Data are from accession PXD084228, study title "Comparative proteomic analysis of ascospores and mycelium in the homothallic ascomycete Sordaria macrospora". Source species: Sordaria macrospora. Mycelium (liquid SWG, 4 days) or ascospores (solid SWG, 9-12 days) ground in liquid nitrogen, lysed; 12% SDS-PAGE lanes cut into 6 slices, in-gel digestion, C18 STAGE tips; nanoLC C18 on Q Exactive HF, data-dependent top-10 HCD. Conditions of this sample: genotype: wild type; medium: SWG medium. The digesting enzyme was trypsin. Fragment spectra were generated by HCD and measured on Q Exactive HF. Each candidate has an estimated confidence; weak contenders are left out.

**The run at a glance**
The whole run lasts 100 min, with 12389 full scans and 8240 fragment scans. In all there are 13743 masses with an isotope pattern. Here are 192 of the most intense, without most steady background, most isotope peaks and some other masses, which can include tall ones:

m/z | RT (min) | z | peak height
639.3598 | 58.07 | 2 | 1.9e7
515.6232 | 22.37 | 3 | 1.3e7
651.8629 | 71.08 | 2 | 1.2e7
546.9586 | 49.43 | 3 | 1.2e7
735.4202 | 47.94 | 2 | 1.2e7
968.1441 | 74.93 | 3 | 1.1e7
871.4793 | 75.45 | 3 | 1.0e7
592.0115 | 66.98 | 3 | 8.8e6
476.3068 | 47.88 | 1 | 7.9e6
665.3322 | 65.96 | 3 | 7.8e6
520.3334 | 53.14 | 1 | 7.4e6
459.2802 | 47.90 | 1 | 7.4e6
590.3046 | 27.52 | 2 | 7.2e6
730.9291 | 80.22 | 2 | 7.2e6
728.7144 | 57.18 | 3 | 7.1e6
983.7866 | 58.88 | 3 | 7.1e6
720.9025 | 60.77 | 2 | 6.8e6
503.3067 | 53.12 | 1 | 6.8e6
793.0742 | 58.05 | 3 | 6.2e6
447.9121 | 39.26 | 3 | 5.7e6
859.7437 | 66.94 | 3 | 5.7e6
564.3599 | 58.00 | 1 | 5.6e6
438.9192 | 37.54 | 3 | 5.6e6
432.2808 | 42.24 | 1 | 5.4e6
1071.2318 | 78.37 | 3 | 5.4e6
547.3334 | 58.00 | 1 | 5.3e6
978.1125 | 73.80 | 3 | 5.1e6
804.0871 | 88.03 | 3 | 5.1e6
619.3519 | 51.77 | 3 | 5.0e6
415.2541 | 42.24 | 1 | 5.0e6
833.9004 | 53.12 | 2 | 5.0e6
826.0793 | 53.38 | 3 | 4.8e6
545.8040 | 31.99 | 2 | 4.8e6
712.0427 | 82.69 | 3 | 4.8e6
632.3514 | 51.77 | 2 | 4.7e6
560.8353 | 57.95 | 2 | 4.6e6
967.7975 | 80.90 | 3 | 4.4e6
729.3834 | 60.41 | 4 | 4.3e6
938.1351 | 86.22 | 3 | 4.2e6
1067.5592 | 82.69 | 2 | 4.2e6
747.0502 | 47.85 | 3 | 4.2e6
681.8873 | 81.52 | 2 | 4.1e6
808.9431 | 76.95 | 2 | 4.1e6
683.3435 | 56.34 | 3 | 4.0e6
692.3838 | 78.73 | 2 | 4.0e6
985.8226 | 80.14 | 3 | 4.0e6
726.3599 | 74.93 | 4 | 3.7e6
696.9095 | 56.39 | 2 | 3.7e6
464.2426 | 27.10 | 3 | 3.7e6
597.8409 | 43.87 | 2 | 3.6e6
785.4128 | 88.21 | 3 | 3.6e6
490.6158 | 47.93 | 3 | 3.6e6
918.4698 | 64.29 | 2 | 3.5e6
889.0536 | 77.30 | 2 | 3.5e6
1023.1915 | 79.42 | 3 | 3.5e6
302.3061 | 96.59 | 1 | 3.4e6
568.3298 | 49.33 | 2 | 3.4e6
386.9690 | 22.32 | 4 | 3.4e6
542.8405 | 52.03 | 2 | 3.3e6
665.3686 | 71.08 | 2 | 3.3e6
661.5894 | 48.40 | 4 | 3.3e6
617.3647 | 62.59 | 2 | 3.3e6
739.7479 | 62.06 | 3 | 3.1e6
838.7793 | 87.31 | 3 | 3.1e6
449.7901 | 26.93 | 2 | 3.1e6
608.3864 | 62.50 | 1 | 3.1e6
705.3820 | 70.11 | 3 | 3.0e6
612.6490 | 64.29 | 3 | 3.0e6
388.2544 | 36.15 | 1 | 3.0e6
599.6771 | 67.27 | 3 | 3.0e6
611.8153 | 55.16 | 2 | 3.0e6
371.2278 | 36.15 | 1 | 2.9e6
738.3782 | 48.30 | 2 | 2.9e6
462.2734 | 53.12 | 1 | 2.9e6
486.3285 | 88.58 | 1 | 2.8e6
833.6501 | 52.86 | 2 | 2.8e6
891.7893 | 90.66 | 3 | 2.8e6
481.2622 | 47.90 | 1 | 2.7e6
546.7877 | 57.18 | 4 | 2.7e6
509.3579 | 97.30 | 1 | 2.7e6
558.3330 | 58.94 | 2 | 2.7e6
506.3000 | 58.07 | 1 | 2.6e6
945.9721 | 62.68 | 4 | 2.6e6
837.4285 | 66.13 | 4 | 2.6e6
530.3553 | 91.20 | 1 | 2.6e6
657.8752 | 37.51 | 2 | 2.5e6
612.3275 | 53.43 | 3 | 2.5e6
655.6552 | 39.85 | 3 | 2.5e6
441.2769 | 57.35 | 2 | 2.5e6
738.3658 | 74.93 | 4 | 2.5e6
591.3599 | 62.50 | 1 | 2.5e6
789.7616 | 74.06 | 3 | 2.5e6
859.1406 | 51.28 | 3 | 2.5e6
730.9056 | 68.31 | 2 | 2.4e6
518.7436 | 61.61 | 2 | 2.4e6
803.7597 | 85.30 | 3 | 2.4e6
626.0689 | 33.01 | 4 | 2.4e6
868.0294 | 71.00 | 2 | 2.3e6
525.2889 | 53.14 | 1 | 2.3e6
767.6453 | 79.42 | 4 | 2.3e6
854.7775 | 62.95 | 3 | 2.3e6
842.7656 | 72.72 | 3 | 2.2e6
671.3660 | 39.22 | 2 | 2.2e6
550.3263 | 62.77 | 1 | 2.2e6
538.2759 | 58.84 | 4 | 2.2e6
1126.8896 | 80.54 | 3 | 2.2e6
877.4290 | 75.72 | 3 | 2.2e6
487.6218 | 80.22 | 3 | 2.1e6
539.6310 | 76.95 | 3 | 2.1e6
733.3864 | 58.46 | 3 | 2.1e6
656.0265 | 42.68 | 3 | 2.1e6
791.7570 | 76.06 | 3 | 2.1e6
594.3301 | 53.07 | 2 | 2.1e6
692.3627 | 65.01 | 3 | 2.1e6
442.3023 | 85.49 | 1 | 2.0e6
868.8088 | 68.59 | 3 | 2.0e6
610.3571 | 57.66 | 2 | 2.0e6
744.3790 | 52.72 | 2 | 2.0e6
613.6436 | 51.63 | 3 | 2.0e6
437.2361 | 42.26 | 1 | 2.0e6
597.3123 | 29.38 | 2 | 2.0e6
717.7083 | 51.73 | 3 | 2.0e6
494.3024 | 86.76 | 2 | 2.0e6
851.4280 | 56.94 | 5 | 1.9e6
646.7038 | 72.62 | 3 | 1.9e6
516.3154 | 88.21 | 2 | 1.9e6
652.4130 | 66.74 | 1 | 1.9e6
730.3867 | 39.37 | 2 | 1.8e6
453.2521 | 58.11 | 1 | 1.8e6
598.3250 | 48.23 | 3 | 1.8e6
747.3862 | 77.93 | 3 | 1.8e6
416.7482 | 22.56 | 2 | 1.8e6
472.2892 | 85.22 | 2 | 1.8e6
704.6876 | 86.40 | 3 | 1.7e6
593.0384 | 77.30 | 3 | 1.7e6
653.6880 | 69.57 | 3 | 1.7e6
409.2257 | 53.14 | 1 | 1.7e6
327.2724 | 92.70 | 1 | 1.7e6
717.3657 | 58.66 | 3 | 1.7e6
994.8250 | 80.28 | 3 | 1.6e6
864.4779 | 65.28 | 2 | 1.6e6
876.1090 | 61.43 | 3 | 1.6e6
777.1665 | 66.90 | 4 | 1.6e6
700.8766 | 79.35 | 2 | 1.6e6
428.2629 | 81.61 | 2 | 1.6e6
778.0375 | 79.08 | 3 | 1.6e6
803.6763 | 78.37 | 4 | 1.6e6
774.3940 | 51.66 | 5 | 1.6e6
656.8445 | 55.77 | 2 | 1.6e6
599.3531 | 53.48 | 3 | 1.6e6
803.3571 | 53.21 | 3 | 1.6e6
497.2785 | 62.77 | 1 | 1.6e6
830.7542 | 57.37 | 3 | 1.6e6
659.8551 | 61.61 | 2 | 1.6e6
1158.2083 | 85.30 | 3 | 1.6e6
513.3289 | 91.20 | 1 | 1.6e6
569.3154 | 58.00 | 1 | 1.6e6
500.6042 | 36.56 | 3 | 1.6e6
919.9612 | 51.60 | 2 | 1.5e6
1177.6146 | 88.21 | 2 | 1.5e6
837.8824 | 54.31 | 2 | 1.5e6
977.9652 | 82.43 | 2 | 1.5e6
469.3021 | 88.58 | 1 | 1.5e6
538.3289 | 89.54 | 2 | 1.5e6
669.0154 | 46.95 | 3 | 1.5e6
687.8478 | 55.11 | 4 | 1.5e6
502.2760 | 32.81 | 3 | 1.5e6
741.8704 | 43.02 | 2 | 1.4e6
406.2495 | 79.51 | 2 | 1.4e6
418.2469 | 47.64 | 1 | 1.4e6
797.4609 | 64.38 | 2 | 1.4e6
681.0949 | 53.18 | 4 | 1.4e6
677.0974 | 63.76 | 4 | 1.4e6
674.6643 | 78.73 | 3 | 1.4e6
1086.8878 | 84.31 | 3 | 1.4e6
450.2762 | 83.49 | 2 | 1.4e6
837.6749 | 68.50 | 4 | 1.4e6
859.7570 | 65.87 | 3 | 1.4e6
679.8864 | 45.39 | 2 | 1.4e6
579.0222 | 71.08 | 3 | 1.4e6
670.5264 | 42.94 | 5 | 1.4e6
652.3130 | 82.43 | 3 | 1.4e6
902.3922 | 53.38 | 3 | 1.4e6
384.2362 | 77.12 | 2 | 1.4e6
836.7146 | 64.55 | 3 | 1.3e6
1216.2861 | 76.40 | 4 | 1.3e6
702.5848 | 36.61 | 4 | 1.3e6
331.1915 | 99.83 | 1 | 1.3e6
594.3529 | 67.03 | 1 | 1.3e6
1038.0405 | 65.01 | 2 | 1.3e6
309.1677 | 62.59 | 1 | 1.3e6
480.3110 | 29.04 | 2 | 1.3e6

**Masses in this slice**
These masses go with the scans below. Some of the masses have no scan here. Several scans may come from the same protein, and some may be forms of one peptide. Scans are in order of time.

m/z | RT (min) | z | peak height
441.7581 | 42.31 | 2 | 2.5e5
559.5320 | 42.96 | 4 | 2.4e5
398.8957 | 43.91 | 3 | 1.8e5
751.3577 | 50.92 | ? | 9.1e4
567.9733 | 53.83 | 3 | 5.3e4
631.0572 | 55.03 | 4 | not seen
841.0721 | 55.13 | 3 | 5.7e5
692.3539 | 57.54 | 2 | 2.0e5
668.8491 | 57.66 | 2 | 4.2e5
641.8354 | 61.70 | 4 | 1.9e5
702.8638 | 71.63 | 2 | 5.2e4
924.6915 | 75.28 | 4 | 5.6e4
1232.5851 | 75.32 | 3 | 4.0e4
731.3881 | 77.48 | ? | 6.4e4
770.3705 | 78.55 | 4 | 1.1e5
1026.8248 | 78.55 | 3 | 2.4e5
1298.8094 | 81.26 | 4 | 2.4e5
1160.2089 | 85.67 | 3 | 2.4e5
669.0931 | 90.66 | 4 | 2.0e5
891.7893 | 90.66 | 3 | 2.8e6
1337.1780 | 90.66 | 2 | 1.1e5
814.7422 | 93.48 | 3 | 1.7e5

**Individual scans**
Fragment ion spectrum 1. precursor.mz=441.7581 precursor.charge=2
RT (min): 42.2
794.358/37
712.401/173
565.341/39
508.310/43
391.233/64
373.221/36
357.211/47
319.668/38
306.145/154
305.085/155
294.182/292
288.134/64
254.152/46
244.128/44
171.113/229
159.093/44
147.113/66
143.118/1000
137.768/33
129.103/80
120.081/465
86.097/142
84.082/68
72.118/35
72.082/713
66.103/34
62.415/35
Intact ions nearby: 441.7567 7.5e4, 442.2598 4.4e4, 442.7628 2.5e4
Shortlist:
* AVFGTIFK: 99%
Assignments:
  72.08 immonium V
  84.08 immonium K-NH3
  86.10 immonium L/I
  120.08 immonium F
  129.10 y1-H2O
  143.12 a2
  147.11 y1
  171.11 b2
  288.13 internal-FGT-H2O
  294.18 y2
  306.15 internal-FGT
  508.31 y4
  565.34 y5
  712.40 y6

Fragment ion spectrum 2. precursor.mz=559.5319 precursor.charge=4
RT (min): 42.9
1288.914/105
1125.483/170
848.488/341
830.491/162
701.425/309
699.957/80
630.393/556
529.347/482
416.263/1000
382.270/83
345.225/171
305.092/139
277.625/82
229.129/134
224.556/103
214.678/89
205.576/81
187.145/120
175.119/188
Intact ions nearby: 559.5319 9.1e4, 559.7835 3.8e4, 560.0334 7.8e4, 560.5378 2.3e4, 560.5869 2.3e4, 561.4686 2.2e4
Shortlist:
* KVDHEDSQDAYVFATIAVAR: 90%
Assignments:
  175.12 y1
  229.13 y2-NH3
  345.23 y3
  416.26 y4
  529.35 y5
  630.39 y6
  701.43 y7
  830.49 y8-H2O
  1125.48 b10

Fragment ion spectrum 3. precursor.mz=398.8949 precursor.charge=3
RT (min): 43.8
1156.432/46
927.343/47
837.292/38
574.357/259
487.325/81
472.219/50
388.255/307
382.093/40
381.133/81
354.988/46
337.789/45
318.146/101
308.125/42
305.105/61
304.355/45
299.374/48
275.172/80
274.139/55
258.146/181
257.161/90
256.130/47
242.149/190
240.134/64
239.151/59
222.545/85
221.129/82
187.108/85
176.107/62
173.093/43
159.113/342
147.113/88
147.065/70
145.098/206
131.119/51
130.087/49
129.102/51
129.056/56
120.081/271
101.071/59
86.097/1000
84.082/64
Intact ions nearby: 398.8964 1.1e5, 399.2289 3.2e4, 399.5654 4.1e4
Shortlist:
* TATFSISVLQK: 99%
Assignments:
  84.08 immonium K-NH3
  86.10 immonium L/I
  101.07 immonium Q
  120.08 immonium F
  129.10 y1-H2O
  130.09 y1-NH3
  145.10 a2
  147.11 y1
  159.11 internal-SV-CO
  173.09 b2
  187.11 internal-SV
  242.15 internal-LQ
  256.13 b3-H2O
  257.16 y2-H2O
  258.15 y2-NH3
  274.14 b3
  275.17 y2
  388.26 y3
  487.33 y4
  574.36 y5

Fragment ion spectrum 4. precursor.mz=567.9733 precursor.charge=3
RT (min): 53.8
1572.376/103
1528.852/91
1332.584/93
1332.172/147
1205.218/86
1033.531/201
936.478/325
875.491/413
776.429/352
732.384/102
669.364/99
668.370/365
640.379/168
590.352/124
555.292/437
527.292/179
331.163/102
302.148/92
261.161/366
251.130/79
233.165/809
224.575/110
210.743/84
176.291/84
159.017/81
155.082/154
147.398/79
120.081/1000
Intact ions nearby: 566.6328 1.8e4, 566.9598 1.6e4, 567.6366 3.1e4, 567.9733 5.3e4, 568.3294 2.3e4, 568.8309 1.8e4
Shortlist:
* RDPSVIPGFVEELSR at M+1: 90%
Assignments:
  120.08 immonium F
  302.15 internal-PGF
  527.29 a5
  555.29 b5
  640.38 a6
  668.37 b6
  732.38 y6
  936.48 y8
  1033.53 y9

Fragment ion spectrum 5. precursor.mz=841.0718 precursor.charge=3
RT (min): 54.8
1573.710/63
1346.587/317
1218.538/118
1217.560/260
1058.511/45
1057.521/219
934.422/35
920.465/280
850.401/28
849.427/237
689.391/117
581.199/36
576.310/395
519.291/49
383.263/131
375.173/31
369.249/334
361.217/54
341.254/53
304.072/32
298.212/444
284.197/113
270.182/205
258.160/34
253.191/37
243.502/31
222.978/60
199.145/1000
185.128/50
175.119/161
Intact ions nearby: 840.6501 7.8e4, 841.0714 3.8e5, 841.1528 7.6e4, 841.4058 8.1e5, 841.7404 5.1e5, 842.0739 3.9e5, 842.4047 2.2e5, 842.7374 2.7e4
Shortlist:
* VVVAIGDFM(+15.99)NIEC(+57.02)HAC(+57.02)IGGTSVR: 99%
Assignments:
  175.12 y1
  185.13 internal-AI
  199.15 b2
  270.18 internal-VVA
  284.20 internal-VAI
  298.21 b3
  341.25 a4
  361.22 y3
  369.25 b4
  375.17 internal-M(+15.99)NI
  383.26 internal-VVAI
  519.29 y5
  576.31 y6
  689.39 y7
  849.43 y8
  920.47 y9
  934.42 y16(2+)
  1057.52 y10
  1217.56 y11
  1346.59 y12
  1573.71 y14

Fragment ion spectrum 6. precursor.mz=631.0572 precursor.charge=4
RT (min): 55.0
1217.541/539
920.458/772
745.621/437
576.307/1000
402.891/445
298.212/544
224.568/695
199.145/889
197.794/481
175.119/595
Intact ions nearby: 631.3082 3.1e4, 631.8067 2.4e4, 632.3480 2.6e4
Same neutral mass as scan 5, at another charge and at about the same time. The peaks in common include that scan's b2, b3, y1, y6, y9 and y11.
Shortlist:
* VVVAIGDFM(+15.99)NIEC(+57.02)HAC(+57.02)IGGTSVR: 90%
Assignments:
  175.12 y1
  199.15 b2
  298.21 b3
  576.31 y6
  920.46 y9
  1217.54 y11

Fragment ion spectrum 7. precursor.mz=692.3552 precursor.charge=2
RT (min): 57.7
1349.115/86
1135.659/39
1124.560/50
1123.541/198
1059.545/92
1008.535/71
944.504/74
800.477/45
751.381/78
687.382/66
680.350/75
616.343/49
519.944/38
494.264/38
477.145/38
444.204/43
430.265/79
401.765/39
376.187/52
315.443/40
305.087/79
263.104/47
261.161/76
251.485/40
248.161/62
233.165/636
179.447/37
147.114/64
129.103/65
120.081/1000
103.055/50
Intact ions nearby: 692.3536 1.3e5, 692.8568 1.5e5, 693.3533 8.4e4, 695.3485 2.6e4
Shortlist:
* LFDGSLAWM(+15.99)VTK: 99%
Assignments:
  120.08 immonium F
  129.10 y1-H2O
  147.11 y1
  233.17 a2
  248.16 y2
  261.16 b2
  263.10 internal-FD
  376.19 b3
  430.27 y4-CH4SO
  494.26 y4
  616.34 y5-CH4SO
  680.35 y5
  687.38 y6-CH4SO
  751.38 y6
  1008.54 y9
  1059.55 y10-CH4SO
  1123.54 y10

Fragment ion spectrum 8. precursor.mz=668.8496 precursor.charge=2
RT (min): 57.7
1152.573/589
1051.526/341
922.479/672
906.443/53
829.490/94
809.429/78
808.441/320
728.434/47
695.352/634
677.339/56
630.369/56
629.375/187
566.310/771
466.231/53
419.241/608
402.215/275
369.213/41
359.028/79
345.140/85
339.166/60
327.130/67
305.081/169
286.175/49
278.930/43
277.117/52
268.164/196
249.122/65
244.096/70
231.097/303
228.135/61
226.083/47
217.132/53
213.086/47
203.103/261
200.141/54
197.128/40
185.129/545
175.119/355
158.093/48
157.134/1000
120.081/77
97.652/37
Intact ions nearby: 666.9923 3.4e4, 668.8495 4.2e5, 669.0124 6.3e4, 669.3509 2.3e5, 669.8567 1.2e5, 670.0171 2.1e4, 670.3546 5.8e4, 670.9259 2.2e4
Shortlist:
* ALTENLEFPFR: 99%
Assignments:
  120.08 immonium F
  157.13 a2
  158.09 y1-NH3
  175.12 y1
  185.13 b2
  200.14 internal-NL-CO
  203.10 internal-TE-CO
  213.09 internal-TE-H2O
  226.08 internal-EN-H2O
  228.14 internal-NL
  231.10 internal-TE
  244.10 internal-EN
  249.12 internal-EF-CO
  268.16 b3-H2O
  277.12 internal-EF
  286.18 b3
  327.13 internal-TEN-H2O
  345.14 internal-TEN
  402.22 y3-NH3
  419.24 y3
  566.31 y4
  677.34 y5-H2O
  695.35 y5
  808.44 y6
  922.48 y7
  1051.53 y8
  1152.57 y9

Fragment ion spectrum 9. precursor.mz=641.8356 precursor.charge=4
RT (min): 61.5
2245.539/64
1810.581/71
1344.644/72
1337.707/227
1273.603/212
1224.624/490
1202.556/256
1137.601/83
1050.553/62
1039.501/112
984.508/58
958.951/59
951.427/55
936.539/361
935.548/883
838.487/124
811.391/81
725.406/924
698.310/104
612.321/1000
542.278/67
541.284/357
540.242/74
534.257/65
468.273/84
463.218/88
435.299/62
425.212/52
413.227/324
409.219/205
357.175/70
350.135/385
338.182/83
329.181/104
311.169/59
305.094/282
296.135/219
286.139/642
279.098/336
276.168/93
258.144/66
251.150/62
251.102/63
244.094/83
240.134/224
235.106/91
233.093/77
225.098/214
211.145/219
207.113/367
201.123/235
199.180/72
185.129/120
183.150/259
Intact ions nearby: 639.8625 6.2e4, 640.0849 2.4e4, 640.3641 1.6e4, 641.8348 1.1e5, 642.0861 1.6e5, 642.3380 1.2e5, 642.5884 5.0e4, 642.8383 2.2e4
Shortlist:
* GDLAAYDLLASHISSDPLLAQHTR: 99%
Assignments:
  183.15 internal-PL-CO
  185.13 internal-LA
  201.12 internal-IS
  207.11 y3(2+)
  211.15 internal-PL
  225.10 internal-SH
  235.11 internal-AY
  251.10 internal-YD-CO
  251.15 internal-HI
  258.14 a3
  276.17 y2
  279.10 internal-YD
  286.14 b3
  296.14 internal-ASH
  329.18 a4
  338.18 internal-SHI
  350.14 internal-AYD
  357.18 b4
  409.22 internal-LASH
  413.23 y3
  425.21 internal-SHIS
  463.22 internal-AYDL
  468.27 y8(2+)
  541.28 y4
  612.32 y5
  725.41 y6
  838.49 y7
  935.55 y8
  1050.55 y9
  1137.60 y10
  1224.62 y11
  1337.71 y12

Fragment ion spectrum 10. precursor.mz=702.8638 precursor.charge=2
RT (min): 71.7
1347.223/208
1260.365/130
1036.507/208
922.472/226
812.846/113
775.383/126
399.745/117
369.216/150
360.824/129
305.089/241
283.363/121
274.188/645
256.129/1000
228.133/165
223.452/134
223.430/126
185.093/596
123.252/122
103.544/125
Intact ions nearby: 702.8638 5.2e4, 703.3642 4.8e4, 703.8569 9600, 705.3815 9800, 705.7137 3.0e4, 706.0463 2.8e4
Shortlist:
* (+27.99)-GVAINFVTADDVR: 85%
Assignments:
  185.09 b2
  228.13 a3
  256.13 b3
  274.19 y2
  369.22 b4
  775.38 y7
  922.47 y8
  1036.51 y9

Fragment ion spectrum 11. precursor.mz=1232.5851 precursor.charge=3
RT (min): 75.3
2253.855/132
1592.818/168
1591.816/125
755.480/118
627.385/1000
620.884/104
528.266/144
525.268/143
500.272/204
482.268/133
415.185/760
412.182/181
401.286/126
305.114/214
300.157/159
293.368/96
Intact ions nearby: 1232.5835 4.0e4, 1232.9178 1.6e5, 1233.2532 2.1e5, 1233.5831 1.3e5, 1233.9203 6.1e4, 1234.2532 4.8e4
Shortlist:
* GLEDIPEGQIESNYDETVDSFDEMNLKPELLR: 60%
Assignments:
  300.16 b3
  401.29 y3
  412.18 internal-PEGQ
  415.19 b4
  500.27 a5
  525.27 internal-PEGQI
  528.27 b5
  627.39 y5
  755.48 y6
  1591.82 y13
  1592.82 y13 13C

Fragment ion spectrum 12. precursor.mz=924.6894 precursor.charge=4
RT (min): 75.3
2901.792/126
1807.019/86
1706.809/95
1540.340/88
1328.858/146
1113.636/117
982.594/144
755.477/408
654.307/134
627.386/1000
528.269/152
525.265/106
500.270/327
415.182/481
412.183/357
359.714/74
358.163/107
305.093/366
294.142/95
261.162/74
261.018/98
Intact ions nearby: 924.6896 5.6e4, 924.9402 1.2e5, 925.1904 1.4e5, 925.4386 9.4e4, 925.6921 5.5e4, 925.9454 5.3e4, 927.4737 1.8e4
Shortlist:
* GLEDIPEGQIESNYDETVDSFDEMNLKPELLR: 60%
Assignments:
  358.16 internal-LED
  412.18 internal-PEGQ
  415.18 b4
  500.27 a5
  525.27 internal-PEGQI
  528.27 b5
  627.39 y5
  654.31 internal-PEGQIE
  755.48 y6
  982.59 y8
  1113.64 y9
  1706.81 y14

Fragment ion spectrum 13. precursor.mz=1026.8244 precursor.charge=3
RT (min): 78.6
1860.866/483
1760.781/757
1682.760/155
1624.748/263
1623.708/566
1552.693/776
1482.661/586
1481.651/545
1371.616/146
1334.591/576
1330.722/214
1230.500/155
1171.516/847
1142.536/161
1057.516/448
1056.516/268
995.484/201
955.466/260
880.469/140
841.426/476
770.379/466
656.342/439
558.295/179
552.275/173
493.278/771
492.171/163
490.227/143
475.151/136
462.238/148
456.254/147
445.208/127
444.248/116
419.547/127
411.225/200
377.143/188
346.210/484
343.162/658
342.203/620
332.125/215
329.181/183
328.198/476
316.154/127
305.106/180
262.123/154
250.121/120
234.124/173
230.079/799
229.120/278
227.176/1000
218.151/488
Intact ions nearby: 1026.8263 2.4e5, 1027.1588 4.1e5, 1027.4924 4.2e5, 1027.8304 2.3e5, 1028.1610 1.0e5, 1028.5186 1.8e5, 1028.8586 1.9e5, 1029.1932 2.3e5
Shortlist:
* ILDNFDSVESVVHAAFYDTNANYFQAK: 99%
Assignments:
  218.15 y2
  227.18 b2
  229.12 internal-LD
  230.08 internal-DN
  316.15 internal-SVE
  328.20 y3-H2O
  329.18 y3-NH3
  342.20 b3
  343.16 internal-LDN
  346.21 y3
  456.25 b4
  490.23 internal-LDNF
  492.17 internal-DNFD
  493.28 y4
  656.34 y5
  770.38 y6
  841.43 y7
  955.47 y8
  1056.52 y9
  1171.52 y10
  1334.59 y11
  1481.65 y12
  1482.66 y12 13C
  1552.69 y13
  1760.78 y15

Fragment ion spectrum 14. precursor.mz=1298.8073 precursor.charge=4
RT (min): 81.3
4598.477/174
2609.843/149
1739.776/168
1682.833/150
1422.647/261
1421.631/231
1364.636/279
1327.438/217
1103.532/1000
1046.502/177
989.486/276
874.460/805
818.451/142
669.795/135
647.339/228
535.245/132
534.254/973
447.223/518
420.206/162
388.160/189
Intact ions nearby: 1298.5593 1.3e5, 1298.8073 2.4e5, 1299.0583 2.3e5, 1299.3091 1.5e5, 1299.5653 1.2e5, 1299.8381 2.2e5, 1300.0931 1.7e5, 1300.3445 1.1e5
Shortlist: unknown

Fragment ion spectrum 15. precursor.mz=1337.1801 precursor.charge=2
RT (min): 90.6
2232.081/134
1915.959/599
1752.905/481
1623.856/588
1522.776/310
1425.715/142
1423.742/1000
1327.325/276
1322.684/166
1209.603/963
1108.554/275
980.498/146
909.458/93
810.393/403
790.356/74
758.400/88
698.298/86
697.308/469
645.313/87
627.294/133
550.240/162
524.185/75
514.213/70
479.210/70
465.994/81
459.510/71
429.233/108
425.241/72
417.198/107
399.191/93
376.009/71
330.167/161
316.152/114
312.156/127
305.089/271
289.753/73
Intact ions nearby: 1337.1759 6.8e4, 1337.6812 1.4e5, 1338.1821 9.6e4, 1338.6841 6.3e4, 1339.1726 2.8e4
Shortlist:
* LDTLSDLYETVTITQAVIFC(+57.02)NTR: 99%
Assignments:
  312.16 b3-H2O
  316.15 internal-LSD
  330.17 b3
  417.20 internal-DTLS
  425.24 b4-H2O
  429.23 internal-LSDL
  550.24 y4
  627.29 b6-H2O
  645.31 b6
  697.31 y5
  758.40 b7
  810.39 y6
  909.46 y7
  980.50 y8
  1108.55 y9
  1209.60 y10
  1322.68 y11
  1423.74 y12
  1522.78 y13
  1623.86 y14
  1752.91 y15
  1915.96 y16

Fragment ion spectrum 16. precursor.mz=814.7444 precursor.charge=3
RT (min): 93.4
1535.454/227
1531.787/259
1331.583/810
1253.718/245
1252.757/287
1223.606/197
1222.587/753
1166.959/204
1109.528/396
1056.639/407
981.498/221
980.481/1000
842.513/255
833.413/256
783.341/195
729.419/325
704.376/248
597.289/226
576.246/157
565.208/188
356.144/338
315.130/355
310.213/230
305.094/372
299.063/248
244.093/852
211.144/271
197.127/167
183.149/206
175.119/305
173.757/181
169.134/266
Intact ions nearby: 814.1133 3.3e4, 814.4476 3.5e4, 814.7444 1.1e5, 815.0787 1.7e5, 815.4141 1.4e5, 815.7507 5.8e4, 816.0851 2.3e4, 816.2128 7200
Shortlist:
* DQAPEELQPLVLEFETLWER: 99%
Assignments:
  175.12 y1
  183.15 internal-PL-CO
  211.14 internal-PL
  244.09 b2
  310.21 internal-PLV
  315.13 b3
  356.14 internal-PEE
  597.29 internal-PEELQ
  704.38 y5
  783.34 b7
  833.41 y6
  980.48 y7
  1109.53 y8
  1222.59 y9
  1531.79 y12

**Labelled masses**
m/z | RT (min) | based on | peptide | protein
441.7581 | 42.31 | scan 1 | AVFGTIFK | Cytochrome P450 55A2 (A0A8S8ZM84)
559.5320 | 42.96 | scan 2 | KVDHEDSQDAYVFATIAVAR | PCI domain-containing protein (A0A8S8ZHX5)
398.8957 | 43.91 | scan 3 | TATFSISVLQK | ATP-dependent RNA helicase eIF4A (A0A8S8ZRD4)
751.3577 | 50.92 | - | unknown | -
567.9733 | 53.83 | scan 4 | RDPSVIPGFVEELSR at M+1 | Cytochrome P450 55A2 (A0A8S8ZM84)
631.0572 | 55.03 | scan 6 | VVVAIGDFM(+15.99)NIEC(+57.02)HAC(+57.02)IGGTSVR | ATP-dependent RNA helicase eIF4A (A0A8S8ZRD4)
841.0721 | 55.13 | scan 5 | VVVAIGDFM(+15.99)NIEC(+57.02)HAC(+57.02)IGGTSVR | ATP-dependent RNA helicase eIF4A (A0A8S8ZRD4)
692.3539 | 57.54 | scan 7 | LFDGSLAWM(+15.99)VTK | Cytochrome P450 55A2 (A0A8S8ZM84)
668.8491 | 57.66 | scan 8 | ALTENLEFPFR | Cytochrome P450 55A2 (A0A8S8ZM84)
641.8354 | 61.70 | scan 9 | GDLAAYDLLASHISSDPLLAQHTR | PCI domain-containing protein (A0A8S8ZHX5)
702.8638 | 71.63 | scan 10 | (+27.99)-GVAINFVTADDVR | ATP-dependent RNA helicase eIF4A (A0A8S8ZRD4)
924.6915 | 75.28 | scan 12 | GLEDIPEGQIESNYDETVDSFDEMNLKPELLR (uncertain) | ATP-dependent RNA helicase eIF4A (A0A8S8ZRD4), if the peptide is right
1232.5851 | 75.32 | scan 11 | GLEDIPEGQIESNYDETVDSFDEMNLKPELLR (uncertain) | ATP-dependent RNA helicase eIF4A (A0A8S8ZRD4), if the peptide is right
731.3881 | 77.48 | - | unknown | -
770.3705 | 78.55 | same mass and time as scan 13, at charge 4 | ILDNFDSVESVVHAAFYDTNANYFQAK | PCI domain-containing protein (A0A8S8ZHX5)
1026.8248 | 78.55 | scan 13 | ILDNFDSVESVVHAAFYDTNANYFQAK | PCI domain-containing protein (A0A8S8ZHX5)
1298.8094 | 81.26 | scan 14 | unknown | -
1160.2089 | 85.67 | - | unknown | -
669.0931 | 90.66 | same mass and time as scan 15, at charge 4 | LDTLSDLYETVTITQAVIFC(+57.02)NTR | ATP-dependent RNA helicase eIF4A (A0A8S8ZRD4)
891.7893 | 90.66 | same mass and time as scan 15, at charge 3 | LDTLSDLYETVTITQAVIFC(+57.02)NTR | ATP-dependent RNA helicase eIF4A (A0A8S8ZRD4)
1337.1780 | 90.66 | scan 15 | LDTLSDLYETVTITQAVIFC(+57.02)NTR | ATP-dependent RNA helicase eIF4A (A0A8S8ZRD4)
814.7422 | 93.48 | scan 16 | DQAPEELQPLVLEFETLWER | PCI domain-containing protein (A0A8S8ZHX5)

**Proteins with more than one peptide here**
- Scans 1, 4, 7 and 8: 4 peptides of Cytochrome P450 55A2 (SMACR_06378, A0A8S8ZM84). These scans cover residues 43-53, 78-89, 309-323 and 405-412 of its 444 residues.
- Scans 2, 9, 13 and 16: 4 peptides of PCI domain-containing protein (SMACR_03510, A0A8S8ZHX5). These scans cover residues 15-34, 104-123, 144-170 and 248-271 of its 381 residues.
- Scans 3, 5, 6, 10 and 15: 4 peptides of ATP-dependent RNA helicase eIF4A (SMACR_00367, A0A8S8ZRD4). These scans cover residues 75-85, 111-133, 251-273 and 361-373 of its 397 residues. Scans 11 and 12 may belong here too.